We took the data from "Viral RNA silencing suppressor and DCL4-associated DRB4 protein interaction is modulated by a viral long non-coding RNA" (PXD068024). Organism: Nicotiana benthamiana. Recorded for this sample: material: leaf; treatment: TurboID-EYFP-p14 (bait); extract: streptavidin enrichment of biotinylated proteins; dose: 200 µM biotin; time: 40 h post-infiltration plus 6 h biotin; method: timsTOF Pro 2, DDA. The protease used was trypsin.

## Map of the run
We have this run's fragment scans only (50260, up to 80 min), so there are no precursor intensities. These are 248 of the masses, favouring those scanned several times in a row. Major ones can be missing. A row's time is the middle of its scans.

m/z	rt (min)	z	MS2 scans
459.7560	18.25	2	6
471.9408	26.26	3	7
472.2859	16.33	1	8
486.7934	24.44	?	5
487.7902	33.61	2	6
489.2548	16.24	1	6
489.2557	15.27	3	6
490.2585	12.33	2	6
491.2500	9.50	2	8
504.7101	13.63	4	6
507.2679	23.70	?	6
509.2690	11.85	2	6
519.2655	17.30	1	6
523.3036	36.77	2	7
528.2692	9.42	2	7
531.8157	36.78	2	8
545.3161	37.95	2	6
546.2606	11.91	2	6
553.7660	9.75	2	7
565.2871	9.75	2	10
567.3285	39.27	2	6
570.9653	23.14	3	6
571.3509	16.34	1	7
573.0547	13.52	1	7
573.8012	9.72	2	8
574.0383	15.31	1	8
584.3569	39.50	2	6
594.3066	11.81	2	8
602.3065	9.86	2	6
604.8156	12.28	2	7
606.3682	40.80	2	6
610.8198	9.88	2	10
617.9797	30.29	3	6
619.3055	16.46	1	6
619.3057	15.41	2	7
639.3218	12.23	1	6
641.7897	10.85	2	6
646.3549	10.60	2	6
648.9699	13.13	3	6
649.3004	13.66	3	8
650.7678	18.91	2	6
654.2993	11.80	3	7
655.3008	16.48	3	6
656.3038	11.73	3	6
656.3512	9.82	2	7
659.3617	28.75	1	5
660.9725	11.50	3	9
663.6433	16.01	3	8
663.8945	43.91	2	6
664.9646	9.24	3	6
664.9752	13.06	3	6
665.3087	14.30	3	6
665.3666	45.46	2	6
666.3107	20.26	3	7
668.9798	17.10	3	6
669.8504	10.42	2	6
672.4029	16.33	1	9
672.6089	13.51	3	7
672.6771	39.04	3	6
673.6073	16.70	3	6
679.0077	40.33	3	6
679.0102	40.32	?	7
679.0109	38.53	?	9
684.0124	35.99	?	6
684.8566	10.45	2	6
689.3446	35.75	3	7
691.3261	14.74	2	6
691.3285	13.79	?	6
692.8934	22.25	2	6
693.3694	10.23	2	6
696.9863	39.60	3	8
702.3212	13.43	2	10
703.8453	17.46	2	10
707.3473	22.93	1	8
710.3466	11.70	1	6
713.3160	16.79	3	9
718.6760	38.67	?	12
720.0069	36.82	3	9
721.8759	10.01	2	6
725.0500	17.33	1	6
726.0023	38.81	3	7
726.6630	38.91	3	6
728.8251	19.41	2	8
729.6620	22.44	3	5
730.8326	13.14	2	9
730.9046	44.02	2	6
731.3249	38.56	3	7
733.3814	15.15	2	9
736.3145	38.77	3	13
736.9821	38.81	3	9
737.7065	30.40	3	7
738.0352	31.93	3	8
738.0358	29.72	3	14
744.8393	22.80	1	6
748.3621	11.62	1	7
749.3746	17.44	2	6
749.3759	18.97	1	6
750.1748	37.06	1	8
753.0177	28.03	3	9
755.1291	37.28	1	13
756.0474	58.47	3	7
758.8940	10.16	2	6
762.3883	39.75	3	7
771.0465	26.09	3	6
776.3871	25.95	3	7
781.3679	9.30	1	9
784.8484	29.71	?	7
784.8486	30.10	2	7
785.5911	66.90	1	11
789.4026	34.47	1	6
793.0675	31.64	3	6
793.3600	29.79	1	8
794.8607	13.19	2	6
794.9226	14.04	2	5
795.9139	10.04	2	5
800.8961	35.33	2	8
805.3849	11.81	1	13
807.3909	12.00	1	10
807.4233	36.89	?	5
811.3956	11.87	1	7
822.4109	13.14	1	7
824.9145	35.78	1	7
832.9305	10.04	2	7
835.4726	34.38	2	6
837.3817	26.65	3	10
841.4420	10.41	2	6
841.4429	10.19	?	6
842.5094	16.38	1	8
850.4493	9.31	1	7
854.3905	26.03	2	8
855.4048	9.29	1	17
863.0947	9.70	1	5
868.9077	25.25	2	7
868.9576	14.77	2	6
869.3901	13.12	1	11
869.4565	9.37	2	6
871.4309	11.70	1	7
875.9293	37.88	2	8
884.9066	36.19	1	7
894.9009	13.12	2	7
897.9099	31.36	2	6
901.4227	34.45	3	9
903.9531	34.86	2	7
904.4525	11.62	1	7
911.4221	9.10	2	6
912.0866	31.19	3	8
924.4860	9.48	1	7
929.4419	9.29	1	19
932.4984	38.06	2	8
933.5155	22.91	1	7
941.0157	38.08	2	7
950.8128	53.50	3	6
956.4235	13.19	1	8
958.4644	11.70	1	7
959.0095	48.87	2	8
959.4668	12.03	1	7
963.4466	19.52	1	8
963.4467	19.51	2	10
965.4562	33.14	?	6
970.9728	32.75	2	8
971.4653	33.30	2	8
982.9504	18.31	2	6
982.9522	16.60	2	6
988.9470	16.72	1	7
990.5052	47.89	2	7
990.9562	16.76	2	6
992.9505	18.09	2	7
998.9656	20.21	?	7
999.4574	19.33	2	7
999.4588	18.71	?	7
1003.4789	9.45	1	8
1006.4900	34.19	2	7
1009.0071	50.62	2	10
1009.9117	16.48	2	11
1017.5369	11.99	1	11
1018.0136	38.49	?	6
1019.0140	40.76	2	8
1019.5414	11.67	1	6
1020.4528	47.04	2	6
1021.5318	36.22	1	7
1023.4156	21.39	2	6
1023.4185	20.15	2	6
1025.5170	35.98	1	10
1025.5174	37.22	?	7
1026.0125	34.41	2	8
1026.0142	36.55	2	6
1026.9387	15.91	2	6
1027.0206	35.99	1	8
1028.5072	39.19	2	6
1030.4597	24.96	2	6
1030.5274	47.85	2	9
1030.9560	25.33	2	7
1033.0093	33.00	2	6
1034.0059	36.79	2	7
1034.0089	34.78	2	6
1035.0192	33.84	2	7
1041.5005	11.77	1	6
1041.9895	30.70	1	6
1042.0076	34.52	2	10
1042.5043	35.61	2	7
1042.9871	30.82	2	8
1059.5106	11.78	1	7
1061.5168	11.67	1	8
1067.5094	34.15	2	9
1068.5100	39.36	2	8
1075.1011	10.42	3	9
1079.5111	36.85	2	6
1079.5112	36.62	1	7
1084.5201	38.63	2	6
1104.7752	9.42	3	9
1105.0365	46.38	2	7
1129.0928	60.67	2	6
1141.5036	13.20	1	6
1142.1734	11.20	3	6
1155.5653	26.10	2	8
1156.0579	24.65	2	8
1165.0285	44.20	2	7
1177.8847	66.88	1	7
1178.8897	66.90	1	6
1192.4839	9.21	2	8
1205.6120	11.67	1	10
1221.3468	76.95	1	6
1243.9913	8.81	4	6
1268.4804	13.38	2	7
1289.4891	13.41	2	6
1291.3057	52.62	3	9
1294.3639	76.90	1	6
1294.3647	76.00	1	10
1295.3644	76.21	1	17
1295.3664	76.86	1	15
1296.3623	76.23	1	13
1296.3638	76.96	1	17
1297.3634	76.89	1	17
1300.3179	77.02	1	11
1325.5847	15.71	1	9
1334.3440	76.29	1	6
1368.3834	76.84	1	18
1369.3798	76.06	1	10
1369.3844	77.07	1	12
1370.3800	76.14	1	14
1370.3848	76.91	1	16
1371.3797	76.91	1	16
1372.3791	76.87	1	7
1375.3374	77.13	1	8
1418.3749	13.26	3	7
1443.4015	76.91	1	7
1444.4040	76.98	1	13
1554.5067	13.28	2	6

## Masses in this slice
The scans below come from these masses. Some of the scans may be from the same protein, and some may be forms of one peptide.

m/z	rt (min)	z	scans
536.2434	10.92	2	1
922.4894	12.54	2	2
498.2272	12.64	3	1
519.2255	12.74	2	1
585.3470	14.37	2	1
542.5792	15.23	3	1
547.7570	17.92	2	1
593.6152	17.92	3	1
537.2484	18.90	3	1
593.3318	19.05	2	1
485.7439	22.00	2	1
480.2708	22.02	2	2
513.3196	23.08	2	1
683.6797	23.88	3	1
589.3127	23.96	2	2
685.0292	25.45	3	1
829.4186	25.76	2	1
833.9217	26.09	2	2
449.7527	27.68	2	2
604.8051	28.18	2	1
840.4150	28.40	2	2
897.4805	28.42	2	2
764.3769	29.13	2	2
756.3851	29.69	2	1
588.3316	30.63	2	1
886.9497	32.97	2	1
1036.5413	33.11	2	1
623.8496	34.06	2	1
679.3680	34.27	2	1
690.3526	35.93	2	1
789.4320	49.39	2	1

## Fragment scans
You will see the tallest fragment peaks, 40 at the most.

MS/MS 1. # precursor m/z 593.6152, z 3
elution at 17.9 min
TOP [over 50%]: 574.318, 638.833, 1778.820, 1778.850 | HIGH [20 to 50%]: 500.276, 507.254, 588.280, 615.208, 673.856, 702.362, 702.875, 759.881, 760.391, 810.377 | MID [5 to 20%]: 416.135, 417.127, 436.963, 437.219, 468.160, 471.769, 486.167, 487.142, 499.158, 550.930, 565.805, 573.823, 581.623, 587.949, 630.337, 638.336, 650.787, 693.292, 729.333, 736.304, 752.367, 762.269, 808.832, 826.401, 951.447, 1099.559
Peptide call: EMDGAEFGDRPITVNK
How sure: 0.90
Other candidates: -
What each peak is:
471.77 → y(8)++
500.28 → y(9)++
573.82 → y(10)++
638.34 → y(11)++
673.86 → y(12)++
702.36 → y(13)++
759.88 → y(14)++
486.17 → b(5)-H2O
615.21 → b(6)-H2O
762.27 → b(7)-H2O
650.79 → b(12)-H2O++
587.95 → precursor-NH3+++
1778.82 → precursor

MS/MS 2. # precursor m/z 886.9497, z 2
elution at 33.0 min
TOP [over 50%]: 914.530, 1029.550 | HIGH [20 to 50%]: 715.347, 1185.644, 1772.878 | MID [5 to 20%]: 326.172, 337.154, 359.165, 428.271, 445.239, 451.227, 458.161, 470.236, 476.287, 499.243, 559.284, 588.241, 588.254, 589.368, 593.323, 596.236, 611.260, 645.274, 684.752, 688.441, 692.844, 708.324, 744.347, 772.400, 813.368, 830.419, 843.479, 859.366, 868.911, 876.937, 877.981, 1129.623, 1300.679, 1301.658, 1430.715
Peptide call: ETIEDGVDPEVITSIR
How sure: 0.99
Other candidates: -
What each peak is:
476.29 → y(4)
589.37 → y(5)
688.44 → y(6)
914.53 → y(8)
1029.55 → y(9)
1185.64 → y(11)
593.32 → y(11)++
1300.68 → y(12)
588.25 → b(5)
645.27 → b(6)
744.35 → b(7)
859.37 → b(8)
326.17 → b(3)-H2O

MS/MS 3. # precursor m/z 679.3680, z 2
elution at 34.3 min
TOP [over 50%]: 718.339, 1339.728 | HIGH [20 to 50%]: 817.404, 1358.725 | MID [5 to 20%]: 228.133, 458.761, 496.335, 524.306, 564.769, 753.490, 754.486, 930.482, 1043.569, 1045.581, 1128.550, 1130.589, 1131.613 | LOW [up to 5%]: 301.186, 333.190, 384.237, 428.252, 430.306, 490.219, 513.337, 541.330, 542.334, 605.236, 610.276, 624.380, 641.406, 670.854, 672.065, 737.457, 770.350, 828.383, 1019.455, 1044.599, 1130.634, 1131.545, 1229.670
Peptide call: QVSLLVLDEADR
How sure: 0.99
Other candidates: -
What each peak is:
490.22 → y(4)
718.34 → y(6)
817.40 → y(7)
930.48 → y(8)
1043.57 → y(9)
1130.59 → y(10)
1229.67 → y(11)
228.13 → b(2)
428.25 → b(4)
541.33 → b(5)
753.49 → b(7)
524.31 → b(5)-NH3
513.34 → a(5)
670.85 → precursor-NH3++

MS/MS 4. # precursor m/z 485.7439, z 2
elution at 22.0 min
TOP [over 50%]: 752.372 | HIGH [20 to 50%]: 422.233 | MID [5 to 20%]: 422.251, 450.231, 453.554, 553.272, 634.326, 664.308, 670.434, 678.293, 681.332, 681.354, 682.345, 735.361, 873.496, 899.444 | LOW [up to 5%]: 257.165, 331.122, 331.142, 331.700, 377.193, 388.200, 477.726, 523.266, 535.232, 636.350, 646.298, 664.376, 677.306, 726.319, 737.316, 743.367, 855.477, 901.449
Peptide call: AFAQMFQK
How sure: 0.99
Other candidates: -
What each peak is:
422.23 → y(3)
553.27 → y(4)
681.33 → y(5)
752.37 → y(6)
899.44 → y(7)
450.23 → y(7)++
664.31 → y(5)-NH3
735.36 → y(6)-NH3
678.29 → b(6)-H2O
331.14 → AQM internal
535.23 → QMFQ internal

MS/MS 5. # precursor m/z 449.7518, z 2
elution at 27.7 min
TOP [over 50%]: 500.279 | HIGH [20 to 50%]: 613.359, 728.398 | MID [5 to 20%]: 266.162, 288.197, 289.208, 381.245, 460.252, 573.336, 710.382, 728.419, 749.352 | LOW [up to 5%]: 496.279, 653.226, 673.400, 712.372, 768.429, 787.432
Peptide call: GLDIPDIR
How sure: 0.99
Other candidates: -
What each peak is:
500.28 → y(4)
613.36 → y(5)
728.40 → y(6)
496.28 → b(5)
710.38 → y(6)-H2O

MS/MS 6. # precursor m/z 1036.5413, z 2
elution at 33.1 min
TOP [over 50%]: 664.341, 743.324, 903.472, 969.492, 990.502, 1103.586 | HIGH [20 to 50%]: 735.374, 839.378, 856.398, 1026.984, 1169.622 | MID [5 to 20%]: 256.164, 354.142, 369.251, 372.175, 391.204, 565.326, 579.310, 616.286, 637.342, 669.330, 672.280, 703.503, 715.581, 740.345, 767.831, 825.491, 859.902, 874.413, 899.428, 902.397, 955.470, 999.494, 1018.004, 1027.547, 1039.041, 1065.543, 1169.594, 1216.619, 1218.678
Peptide call: AALEENDILISPAAPSAAYR
How sure: 0.90
Other candidates: -
What each peak is:
664.34 → y(6)
735.37 → y(7)
903.47 → y(9)
990.50 → y(10)
1103.59 → y(11)
256.16 → b(3)
743.32 → b(7)
856.40 → b(8)
969.49 → b(9)
1169.59 → b(11)
839.38 → b(8)-NH3
1065.54 → b(10)-NH3
1027.55 → precursor-H2O++
372.18 → LEE internal

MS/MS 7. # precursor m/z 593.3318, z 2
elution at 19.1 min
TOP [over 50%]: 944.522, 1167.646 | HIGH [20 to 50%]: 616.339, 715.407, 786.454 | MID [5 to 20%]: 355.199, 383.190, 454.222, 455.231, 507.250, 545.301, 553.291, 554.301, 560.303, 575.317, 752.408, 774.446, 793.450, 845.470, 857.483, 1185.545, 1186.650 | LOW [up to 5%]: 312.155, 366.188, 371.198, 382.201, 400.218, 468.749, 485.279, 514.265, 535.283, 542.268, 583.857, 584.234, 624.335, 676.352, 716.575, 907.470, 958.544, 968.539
Peptide call: QISAAVAELQR
How sure: 0.99
Other candidates: -
What each peak is:
545.30 → y(4)
616.34 → y(5)
715.41 → y(6)
857.48 → y(8)
944.52 → y(9)
400.22 → b(4)
312.16 → b(3)-NH3
383.19 → b(4)-NH3
553.29 → b(6)-NH3
624.34 → b(7)-NH3

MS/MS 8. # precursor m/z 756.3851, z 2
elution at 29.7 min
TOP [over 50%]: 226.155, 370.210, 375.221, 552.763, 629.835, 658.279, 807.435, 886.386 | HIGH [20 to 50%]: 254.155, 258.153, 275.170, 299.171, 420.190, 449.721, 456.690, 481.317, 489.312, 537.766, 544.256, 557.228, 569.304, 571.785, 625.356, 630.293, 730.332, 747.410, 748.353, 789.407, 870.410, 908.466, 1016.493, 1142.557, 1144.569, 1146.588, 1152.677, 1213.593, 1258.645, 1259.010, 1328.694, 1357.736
Peptide call: NALAYATHTFFQK
How sure: 0.90
Other candidates: -
What each peak is:
275.17 → y(2)
569.30 → y(4)
908.47 → y(7)
1142.56 → y(9)
571.79 → y(9)++
1213.59 → y(10)
299.17 → b(3)
370.21 → b(4)
789.41 → y(6)-H2O

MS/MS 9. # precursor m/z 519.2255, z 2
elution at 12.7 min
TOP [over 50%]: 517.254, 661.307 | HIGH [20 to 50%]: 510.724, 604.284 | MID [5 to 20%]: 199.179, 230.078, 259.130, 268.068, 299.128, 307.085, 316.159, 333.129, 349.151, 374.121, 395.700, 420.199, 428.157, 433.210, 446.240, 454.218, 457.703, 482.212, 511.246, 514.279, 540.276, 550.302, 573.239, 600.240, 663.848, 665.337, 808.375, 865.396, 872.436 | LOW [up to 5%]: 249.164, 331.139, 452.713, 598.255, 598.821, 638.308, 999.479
Peptide call: DGGFGSPGGMR
How sure: 0.99
Other candidates: -
What each peak is:
420.20 → y(4)
517.25 → y(5)
259.13 → y(5)++
604.28 → y(6)
661.31 → y(7)
808.38 → y(8)
865.40 → y(9)
230.08 → b(3)
452.71 → y(10)-H2O++
600.24 → b(7)-H2O
349.15 → GFGS internal

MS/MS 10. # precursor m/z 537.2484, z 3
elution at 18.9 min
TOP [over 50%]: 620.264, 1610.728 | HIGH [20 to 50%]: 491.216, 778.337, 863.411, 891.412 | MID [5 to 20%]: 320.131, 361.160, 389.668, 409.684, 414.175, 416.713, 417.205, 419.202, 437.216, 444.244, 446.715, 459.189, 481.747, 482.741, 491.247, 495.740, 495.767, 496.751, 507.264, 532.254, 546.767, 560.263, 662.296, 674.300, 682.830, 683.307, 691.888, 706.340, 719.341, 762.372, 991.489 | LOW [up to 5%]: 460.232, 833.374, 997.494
Peptide call: GGMNRFDLVEGDGSR
How sure: 0.90
Other candidates: -
What each peak is:
491.22 → y(5)
620.26 → y(6)
719.34 → y(7)
416.71 → y(8)++
682.83 → y(12)++
778.34 → b(7)
389.67 → b(7)++
891.41 → b(8)
495.74 → b(9)++
560.26 → b(10)++
419.20 → RFD internal

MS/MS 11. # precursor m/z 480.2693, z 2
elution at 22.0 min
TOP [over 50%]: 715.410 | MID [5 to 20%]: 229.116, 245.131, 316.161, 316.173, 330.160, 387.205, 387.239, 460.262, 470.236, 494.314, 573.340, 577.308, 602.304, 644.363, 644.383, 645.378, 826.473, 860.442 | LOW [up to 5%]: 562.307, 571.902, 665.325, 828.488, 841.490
Peptide call: MIAAIDAVR
How sure: 0.99
Other candidates: -
What each peak is:
573.34 → y(5)
644.36 → y(6)
715.41 → y(7)
828.49 → y(8)
245.13 → b(2)
316.17 → b(3)
387.21 → b(4)
229.12 → ID internal

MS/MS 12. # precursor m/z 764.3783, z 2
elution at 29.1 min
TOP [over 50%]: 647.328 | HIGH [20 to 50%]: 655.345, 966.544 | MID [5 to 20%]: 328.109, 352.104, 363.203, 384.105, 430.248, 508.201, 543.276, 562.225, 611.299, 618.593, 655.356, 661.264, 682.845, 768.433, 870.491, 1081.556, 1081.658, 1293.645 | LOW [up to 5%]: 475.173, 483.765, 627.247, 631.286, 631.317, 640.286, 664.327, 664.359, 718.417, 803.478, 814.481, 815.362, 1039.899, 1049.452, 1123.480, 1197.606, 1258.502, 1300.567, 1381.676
Peptide call: YAPDDPTLPQPWK
How sure: 0.99
Other candidates: -
What each peak is:
430.25 → y(3)
655.36 → y(5)
768.43 → y(6)
966.54 → y(8)
483.77 → y(8)++
1081.56 → y(9)
1293.65 → y(11)
647.33 → y(11)++
682.85 → y(12)++
562.23 → b(5)

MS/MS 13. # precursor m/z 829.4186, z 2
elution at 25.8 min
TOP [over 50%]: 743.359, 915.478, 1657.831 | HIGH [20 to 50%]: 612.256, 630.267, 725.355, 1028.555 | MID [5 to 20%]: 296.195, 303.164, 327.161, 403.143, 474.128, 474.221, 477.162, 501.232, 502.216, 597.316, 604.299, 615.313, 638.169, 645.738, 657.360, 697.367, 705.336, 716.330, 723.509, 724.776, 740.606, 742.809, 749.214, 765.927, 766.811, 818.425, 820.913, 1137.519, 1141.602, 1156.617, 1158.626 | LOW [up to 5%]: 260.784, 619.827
Peptide call: ESGEVQIPITDDNIK
How sure: 0.99
Other candidates: -
What each peak is:
604.30 → y(5)
705.34 → y(6)
818.43 → y(7)
915.48 → y(8)
1028.56 → y(9)
1156.62 → y(10)
403.14 → b(4)
502.22 → b(5)
630.27 → b(6)
743.36 → b(7)
619.83 → y(11)-NH3++
612.26 → b(6)-H2O
725.36 → b(7)-H2O
474.22 → a(5)
820.91 → precursor-NH3++
1657.83 → precursor

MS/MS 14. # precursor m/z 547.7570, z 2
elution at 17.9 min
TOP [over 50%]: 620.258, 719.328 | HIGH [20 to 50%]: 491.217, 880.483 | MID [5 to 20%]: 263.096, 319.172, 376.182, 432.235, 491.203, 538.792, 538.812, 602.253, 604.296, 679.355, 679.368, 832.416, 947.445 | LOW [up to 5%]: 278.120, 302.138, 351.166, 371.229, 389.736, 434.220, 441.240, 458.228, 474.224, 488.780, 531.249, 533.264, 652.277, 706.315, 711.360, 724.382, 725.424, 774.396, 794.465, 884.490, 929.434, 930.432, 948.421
Compared with scan 10, the neutral mass is about 515.22 Da lighter. Shared peaks include scan 10's y(5), y(6) and y(7). Moved by the same mass: that scan's b(8) to 376.18 (b(3) here).
Peptide call: FDLVEGDGSR
How sure: 0.99
Other candidates: -
What each peak is:
319.17 → y(3)
491.22 → y(5)
620.26 → y(6)
719.33 → y(7)
832.42 → y(8)
947.45 → y(9)
474.22 → y(9)++
376.18 → b(3)
604.30 → b(5)
602.25 → y(6)-H2O
351.17 → y(7)-H2O++
929.43 → y(9)-H2O
930.43 → y(9)-H2O isotope

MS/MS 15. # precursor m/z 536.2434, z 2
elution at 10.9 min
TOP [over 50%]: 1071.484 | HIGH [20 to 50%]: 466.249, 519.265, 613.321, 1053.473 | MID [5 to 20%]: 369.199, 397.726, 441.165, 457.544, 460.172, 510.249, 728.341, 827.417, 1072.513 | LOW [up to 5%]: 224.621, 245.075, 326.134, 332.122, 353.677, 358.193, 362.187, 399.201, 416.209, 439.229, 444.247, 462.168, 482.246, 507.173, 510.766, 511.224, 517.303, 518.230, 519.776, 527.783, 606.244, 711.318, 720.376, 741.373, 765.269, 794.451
Peptide call: EDVDFPHGR
How sure: 0.99
Other candidates: -
What each peak is:
369.20 → y(3)
466.25 → y(4)
613.32 → y(5)
728.34 → y(6)
827.42 → y(7)
245.08 → b(2)
606.24 → b(5)
711.32 → y(6)-NH3
326.13 → b(3)-H2O
441.17 → b(4)-H2O
1071.48 → precursor

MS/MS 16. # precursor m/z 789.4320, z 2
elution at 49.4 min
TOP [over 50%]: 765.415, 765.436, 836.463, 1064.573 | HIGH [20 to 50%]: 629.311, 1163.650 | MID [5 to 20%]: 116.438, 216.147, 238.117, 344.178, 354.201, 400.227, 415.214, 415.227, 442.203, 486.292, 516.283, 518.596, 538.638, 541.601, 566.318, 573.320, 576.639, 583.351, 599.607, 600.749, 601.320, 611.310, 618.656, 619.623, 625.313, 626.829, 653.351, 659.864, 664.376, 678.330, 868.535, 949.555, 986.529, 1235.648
Peptide call: EITAVDLATTFLQR
How sure: 0.99
Other candidates: -
What each peak is:
664.38 → y(5)
765.42 → y(6)
836.46 → y(7)
949.56 → y(8)
1064.57 → y(9)
1163.65 → y(10)
344.18 → b(3)
415.21 → b(4)
629.31 → b(6)
573.32 → y(10)-H2O++
659.86 → y(12)-NH3++
611.31 → b(6)-H2O
601.32 → a(6)

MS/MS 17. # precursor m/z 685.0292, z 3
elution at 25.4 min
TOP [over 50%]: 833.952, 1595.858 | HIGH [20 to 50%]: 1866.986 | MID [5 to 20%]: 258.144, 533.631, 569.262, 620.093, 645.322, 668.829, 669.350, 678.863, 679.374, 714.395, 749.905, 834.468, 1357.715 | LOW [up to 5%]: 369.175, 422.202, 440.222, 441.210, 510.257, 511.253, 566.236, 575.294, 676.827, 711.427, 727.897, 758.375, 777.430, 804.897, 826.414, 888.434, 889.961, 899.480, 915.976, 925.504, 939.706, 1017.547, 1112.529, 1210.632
Peptide call: unidentified

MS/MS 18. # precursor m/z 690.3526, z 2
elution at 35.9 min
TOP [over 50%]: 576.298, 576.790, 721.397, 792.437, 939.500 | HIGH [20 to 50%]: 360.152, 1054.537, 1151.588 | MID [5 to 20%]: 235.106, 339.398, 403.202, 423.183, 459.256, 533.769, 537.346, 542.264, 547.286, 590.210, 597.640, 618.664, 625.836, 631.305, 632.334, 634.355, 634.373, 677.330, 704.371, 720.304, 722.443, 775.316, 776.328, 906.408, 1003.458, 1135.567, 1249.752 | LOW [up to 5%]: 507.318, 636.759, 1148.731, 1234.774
Peptide call: EVPDFASQFIAR
How sure: 0.99
Other candidates: -
What each peak is:
634.37 → y(5)
721.40 → y(6)
792.44 → y(7)
939.50 → y(8)
1054.54 → y(9)
1151.59 → y(10)
576.30 → y(10)++
625.84 → y(11)++
704.37 → y(6)-NH3
423.18 → b(4)-H2O
1003.46 → b(9)-H2O

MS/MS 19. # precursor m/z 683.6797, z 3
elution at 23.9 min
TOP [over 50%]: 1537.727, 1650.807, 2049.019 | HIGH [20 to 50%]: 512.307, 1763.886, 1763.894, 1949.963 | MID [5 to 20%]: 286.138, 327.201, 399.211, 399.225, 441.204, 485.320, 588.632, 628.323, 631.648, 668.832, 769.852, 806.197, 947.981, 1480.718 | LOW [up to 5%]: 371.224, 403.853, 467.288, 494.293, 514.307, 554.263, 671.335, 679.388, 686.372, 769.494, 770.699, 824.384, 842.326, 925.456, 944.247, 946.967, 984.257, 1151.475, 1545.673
Peptide call: VGELIGGSQREEDYEVLR
How sure: 0.99
Other candidates: -
What each peak is:
679.39 → y(5)
668.83 → y(10)++
1480.72 → y(12)
1537.73 → y(13)
1650.81 → y(14)
1763.89 → y(15)
946.97 → y(16)++
631.65 → y(16)+++
1949.96 → y(17)
286.14 → b(3)
399.23 → b(4)
512.31 → b(5)
628.32 → b(12)++
494.29 → b(5)-H2O
2049.02 → precursor

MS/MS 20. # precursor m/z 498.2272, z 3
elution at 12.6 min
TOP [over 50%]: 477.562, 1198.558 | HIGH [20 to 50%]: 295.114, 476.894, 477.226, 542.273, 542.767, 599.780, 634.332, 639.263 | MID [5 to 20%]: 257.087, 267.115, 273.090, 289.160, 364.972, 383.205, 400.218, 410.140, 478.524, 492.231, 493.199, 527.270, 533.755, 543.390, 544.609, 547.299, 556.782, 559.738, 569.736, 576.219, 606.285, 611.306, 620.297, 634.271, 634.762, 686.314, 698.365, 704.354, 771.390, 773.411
Peptide call: M[Oxidation]FDPSQHSFPQR
How sure: 0.90
Other candidates: -
What each peak is:
547.30 → y(4)
634.33 → y(5)
771.39 → y(6)
542.27 → y(9)++
1198.56 → y(10)
599.78 → y(10)++
295.11 → b(2)
410.14 → b(3)
383.21 → y(3)-NH3
533.76 → y(9)-NH3++
576.22 → b(5)-H2O
267.12 → a(2)
476.89 → precursor-CH4SO+++
492.23 → precursor-H2O+++

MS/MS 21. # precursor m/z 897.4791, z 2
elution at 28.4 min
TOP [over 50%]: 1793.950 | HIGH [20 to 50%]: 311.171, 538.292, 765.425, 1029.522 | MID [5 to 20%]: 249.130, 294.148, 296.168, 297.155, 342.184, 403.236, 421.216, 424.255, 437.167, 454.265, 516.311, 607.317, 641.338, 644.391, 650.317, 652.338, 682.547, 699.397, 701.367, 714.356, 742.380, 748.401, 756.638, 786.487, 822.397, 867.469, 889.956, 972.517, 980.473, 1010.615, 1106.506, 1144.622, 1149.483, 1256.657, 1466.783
Peptide call: NPVQVNIGNVDQLAANK
How sure: 0.90
Other candidates: -
What each peak is:
403.24 → y(4)
516.31 → y(5)
972.52 → y(9)
1029.52 → y(10)
1256.66 → y(12)
311.17 → b(3)
538.29 → b(5)
652.34 → b(6)
765.43 → b(7)
742.38 → y(7)-NH3
1466.78 → y(14)-NH3
294.15 → b(3)-NH3
421.22 → b(4)-H2O
748.40 → b(7)-NH3
1793.95 → precursor
424.26 → PVQV internal

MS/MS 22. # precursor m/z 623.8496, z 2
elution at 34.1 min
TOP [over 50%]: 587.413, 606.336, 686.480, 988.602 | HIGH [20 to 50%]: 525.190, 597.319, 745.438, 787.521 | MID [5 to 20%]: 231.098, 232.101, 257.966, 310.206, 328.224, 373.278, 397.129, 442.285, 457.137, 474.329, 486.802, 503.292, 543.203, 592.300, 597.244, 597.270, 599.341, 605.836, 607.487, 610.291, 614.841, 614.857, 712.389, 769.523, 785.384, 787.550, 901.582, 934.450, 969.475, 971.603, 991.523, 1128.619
Peptide call: EESNTVLTLLK
How sure: 0.99
Other candidates: -
What each peak is:
373.28 → y(3)
474.33 → y(4)
587.41 → y(5)
686.48 → y(6)
787.52 → y(7)
901.58 → y(8)
988.60 → y(9)
769.52 → y(7)-H2O
442.29 → y(8)-H2O++
543.20 → b(5)-H2O
969.48 → b(9)-H2O
231.10 → a(2)
614.84 → precursor-H2O++
328.22 → LTL internal

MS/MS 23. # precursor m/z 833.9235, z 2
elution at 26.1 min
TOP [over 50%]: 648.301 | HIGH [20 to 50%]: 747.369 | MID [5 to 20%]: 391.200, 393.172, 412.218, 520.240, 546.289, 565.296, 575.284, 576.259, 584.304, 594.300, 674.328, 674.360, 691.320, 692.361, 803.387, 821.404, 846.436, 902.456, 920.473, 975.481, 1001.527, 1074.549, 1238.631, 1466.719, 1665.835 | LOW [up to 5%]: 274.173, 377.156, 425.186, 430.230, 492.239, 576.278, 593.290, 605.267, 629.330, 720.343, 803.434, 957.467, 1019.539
Peptide call: SITQYVEVVPQM[Oxidation]EK
How sure: 0.99
Other candidates: -
What each peak is:
648.30 → y(5)
747.37 → y(6)
846.44 → y(7)
975.48 → y(8)
1074.55 → y(9)
1466.72 → y(12)
430.23 → b(4)
593.29 → b(5)
692.36 → b(6)
821.40 → b(7)
920.47 → b(8)
1019.54 → b(9)
584.30 → y(5)-CH4SO
957.47 → y(8)-H2O
674.33 → y(11)-H2O++
412.22 → b(4)-H2O
575.28 → b(5)-H2O
803.39 → b(7)-H2O
902.46 → b(8)-H2O
1001.53 → b(9)-H2O
274.17 → a(3)
565.30 → a(5)
391.20 → QYV internal
520.24 → QYVE internal

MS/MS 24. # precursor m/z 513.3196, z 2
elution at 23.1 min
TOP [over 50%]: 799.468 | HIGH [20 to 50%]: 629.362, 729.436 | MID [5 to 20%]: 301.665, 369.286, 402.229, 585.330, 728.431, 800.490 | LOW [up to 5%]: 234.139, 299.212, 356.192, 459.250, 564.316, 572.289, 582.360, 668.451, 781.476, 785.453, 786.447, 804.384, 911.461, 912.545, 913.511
Peptide call: LIAVGIGAPSK
How sure: 0.99
Other candidates: -
What each peak is:
402.23 → y(4)
459.25 → y(5)
629.36 → y(7)
728.43 → y(8)
799.47 → y(9)
912.55 → y(10)

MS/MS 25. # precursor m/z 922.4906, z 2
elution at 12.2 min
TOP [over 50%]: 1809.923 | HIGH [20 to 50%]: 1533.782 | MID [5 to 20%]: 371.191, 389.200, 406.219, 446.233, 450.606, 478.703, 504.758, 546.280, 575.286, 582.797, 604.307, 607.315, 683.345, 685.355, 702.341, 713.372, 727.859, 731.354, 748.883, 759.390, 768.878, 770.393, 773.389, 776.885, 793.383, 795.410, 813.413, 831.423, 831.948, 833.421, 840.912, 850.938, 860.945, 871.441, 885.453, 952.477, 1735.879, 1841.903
Peptide call: unassigned

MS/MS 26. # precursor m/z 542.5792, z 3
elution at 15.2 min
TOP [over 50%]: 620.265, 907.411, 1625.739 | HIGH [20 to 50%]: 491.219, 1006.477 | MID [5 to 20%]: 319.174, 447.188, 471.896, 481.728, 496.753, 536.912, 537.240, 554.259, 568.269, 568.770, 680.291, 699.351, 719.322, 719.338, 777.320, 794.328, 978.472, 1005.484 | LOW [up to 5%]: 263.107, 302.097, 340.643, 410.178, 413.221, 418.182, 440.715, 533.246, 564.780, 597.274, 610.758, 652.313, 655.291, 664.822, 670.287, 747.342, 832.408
Compared with scan 10, this peptide measures about 15.99 Da heavier. Recurring here: that scan's y(5), y(6) and y(7). Shifted by that mass, divided by the ion's charge: that scan's b(7) to 794.33, b(8) to 907.41, b(10)++ to 568.27.
Peptide call: GGM[Oxidation]NRFDLVEGDGSR
How sure: 0.90
Other candidates: -
What each peak is:
319.17 → y(3)
491.22 → y(5)
620.27 → y(6)
719.34 → y(7)
832.41 → y(8)
794.33 → b(7)
907.41 → b(8)
1006.48 → b(9)
568.27 → b(10)++
747.34 → y(13)-H2O++
536.91 → precursor-NH3+++
1625.74 → precursor
302.10 → EGD internal
533.25 → NRFD internal

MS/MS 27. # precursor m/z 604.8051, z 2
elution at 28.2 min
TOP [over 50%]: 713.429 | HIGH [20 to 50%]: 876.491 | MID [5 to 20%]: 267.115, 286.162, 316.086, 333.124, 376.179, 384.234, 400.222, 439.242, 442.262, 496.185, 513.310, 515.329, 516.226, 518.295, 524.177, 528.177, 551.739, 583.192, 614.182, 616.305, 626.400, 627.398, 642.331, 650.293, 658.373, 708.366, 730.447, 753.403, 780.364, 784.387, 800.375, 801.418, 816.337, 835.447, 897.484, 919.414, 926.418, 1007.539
Peptide call: SNMYSLLQPR
How sure: 0.99
Other candidates: -
What each peak is:
513.31 → y(4)
626.40 → y(5)
713.43 → y(6)
876.49 → y(7)
1007.54 → y(8)
333.12 → b(3)
496.19 → b(4)
442.26 → SLLQ internal

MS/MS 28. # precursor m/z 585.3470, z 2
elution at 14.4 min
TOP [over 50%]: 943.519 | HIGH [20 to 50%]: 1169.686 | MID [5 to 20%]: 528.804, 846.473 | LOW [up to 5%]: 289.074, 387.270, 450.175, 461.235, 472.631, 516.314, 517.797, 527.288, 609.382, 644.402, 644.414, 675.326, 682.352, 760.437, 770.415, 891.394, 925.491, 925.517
Peptide call: ILPSDKELVR
How sure: 0.99
Other candidates: -
What each peak is:
387.27 → y(3)
516.31 → y(4)
644.41 → y(5)
846.47 → y(7)
943.52 → y(8)
528.80 → y(9)++
925.52 → y(8)-H2O
1169.69 → precursor

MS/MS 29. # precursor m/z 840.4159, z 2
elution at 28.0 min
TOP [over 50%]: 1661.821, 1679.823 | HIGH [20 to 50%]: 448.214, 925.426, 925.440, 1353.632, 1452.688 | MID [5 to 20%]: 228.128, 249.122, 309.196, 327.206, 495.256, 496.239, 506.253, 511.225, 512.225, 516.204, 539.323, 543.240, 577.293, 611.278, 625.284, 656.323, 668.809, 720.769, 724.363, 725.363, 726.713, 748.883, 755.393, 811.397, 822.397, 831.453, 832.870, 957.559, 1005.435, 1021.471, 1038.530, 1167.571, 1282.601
Peptide call: QVVADELNSLYGESR
How sure: 0.99
Other candidates: -
What each peak is:
448.21 → y(4)
611.28 → y(5)
724.36 → y(6)
811.40 → y(7)
925.44 → y(8)
1038.53 → y(9)
1167.57 → y(10)
1282.60 → y(11)
1353.63 → y(12)
1452.69 → y(13)
327.21 → b(3)
755.39 → b(7)
668.81 → y(12)-NH3++
309.20 → b(3)-H2O
495.26 → b(5)-H2O
496.24 → b(5)-NH3
625.28 → b(6)-NH3
1679.82 → precursor

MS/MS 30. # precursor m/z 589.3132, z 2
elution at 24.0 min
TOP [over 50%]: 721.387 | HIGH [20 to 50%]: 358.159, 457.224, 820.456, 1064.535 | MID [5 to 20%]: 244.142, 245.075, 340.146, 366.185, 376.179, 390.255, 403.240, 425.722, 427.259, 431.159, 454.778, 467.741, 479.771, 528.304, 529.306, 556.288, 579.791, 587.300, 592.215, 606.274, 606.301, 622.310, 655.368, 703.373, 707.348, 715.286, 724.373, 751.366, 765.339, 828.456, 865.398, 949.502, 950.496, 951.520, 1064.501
Peptide call: IDEVVVFDNK
How sure: 0.99
Other candidates: -
What each peak is:
376.18 → y(3)
622.31 → y(5)
721.39 → y(6)
820.46 → y(7)
949.50 → y(8)
1064.54 → y(9)
358.16 → b(3)
457.22 → b(4)
556.29 → b(5)
655.37 → b(6)
703.37 → y(6)-H2O
340.15 → b(3)-H2O
528.30 → a(5)
245.08 → DE internal

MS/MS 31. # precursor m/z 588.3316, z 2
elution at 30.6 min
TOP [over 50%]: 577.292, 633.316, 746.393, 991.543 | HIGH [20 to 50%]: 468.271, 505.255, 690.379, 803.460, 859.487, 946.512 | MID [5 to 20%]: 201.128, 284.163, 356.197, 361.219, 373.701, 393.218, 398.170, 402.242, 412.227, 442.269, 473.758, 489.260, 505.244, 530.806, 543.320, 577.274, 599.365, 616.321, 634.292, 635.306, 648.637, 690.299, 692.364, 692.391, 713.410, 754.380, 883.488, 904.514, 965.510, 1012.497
Peptide call: AISTILESVSR
How sure: 0.99
Other candidates: -
What each peak is:
361.22 → y(3)
577.29 → y(5)
690.38 → y(6)
803.46 → y(7)
402.24 → y(7)++
904.51 → y(8)
991.54 → y(9)
599.37 → b(6)
Another precursor seems to contribute: DLSLLQAQMR, 2+, precursor 587.82. Ions: y(4) 505.26, y(5) 633.32, y(6) 746.39, y(7) 859.49, y(8) 946.51

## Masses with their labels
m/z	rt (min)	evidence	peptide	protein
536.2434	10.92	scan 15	EDVDFPHGR	RNA helicase (A0A1U7VMW2)
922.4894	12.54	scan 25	unknown	-
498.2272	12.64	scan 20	M[Oxidation]FDPSQHSFPQR	CCR4-NOT transcription complex subunit 11 (A0A1U7VL28)
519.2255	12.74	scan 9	DGGFGSPGGMR	a variant or close relative of RNA helicase (A0A1U7VMW2)
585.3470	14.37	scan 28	ILPSDKELVR	Importin beta-like SAD2 (A0AC58SJX0)
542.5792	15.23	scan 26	GGM[Oxidation]NRFDLVEGDGSR	RNA helicase (A0A1U7VMW2)
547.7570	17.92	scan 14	FDLVEGDGSR	RNA helicase (A0A1U7VMW2)
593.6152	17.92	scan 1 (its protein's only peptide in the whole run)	EMDGAEFGDRPITVNK	Glycine-rich RNA-binding protein GRP1A-like isoform X1 (A0A1U7WIA6) (rests on one peptide)
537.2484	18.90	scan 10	GGMNRFDLVEGDGSR	RNA helicase (A0A1U7VMW2)
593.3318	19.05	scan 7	QISAAVAELQR	asparagine--tRNA ligase (A0A1U7VGB4)
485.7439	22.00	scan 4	AFAQMFQK	Importin beta-like SAD2 (A0AC58SJX0)
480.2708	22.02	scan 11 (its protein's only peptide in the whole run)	MIAAIDAVR	Chorismate synthase (A0A1U7WWY9) (rests on one peptide)
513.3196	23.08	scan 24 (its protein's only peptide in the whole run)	LIAVGIGAPSK	Prostamide/prostaglandin F synthase (A0A1U7VXQ2) (rests on one peptide)
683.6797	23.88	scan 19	VGELIGGSQREEDYEVLR	asparagine--tRNA ligase (A0A1U7VGB4)
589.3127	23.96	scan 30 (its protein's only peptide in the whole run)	IDEVVVFDNK	Uncharacterized protein C9orf114 homolog (A0A1U7XB81) (rests on one peptide)
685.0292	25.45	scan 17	unknown	-
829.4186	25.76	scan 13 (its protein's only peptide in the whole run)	ESGEVQIPITDDNIK	Premnaspirodiene oxygenase-like (A0A1U7VFJ8) (rests on one peptide)
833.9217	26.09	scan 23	SITQYVEVVPQM[Oxidation]EK	RNA helicase (A0A1U7VMW2)
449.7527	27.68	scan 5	GLDIPDIR	RNA helicase (A0A1U7VMW2)
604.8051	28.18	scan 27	SNMYSLLQPR	Importin beta-like SAD2 (A0AC58SJX0)
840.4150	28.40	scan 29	QVVADELNSLYGESR	Glutamyl-tRNA(Gln) amidotransferase subunit A, chloroplastic/mitochondrial (A0A1U7YQ78)
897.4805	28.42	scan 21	NPVQVNIGNVDQLAANK	RNA helicase (A0A1U7VMW2)
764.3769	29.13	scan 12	YAPDDPTLPQPWK	RNA helicase (A0A1U7VMW2)
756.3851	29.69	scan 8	NALAYATHTFFQK	asparagine--tRNA ligase (A0A1U7VGB4)
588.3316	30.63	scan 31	AISTILESVSR	Importin beta-like SAD2 (A0AC58SJX0)
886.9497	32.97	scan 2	ETIEDGVDPEVITSIR	Glutamyl-tRNA(Gln) amidotransferase subunit A, chloroplastic/mitochondrial (A0A1U7YQ78)
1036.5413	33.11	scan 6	AALEENDILISPAAPSAAYR	Glutamyl-tRNA(Gln) amidotransferase subunit A, chloroplastic/mitochondrial (A0A1U7YQ78)
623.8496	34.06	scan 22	EESNTVLTLLK	CCR4-NOT transcription complex subunit 11 (A0A1U7VL28)
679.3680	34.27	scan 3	QVSLLVLDEADR	RNA helicase (A0A1U7VMW2)
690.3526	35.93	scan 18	EVPDFASQFIAR	Glutamyl-tRNA(Gln) amidotransferase subunit A, chloroplastic/mitochondrial (A0A1U7YQ78)
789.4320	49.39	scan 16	EITAVDLATTFLQR	Glutamyl-tRNA(Gln) amidotransferase subunit A, chloroplastic/mitochondrial (A0A1U7YQ78)

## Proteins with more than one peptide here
- Scans 2, 6, 16, 18 and 29: 5 peptides of Glutamyl-tRNA(Gln) amidotransferase subunit A, chloroplastic/mitochondrial (LOC104246811, A0A1U7YQ78, Nicotiana sylvestris). These scans cover residues 22-35, 246-257, 275-290, 341-355 and 399-418 of its 504 residues.
- Scans 3, 5, 9, 10, 12, 14, 15, 21, 23 and 26: 9 peptides of RNA helicase (LOC104217693, A0A1U7VMW2, Nicotiana sylvestris) or of its close relatives.
- Scans 4, 27, 28 and 31: 4 peptides of Importin beta-like SAD2 (LOC107825337, A0AC58SJX0, Nicotiana tabacum). These scans cover residues 81-90, 284-291, 333-342 and 617-627 of its 1035 residues.
- Scans 7, 8 and 19: 3 peptides of asparagine--tRNA ligase (LOC104216951, A0A1U7VGB4, Nicotiana sylvestris). These scans cover residues 169-181, 268-278 and 503-520 of its 582 residues.
- Scans 20 and 22: 2 peptides of CCR4-NOT transcription complex subunit 11 (LOC104214562, A0A1U7VL28, Nicotiana sylvestris). These scans cover residues 5-15 and 127-138 of its 431 residues.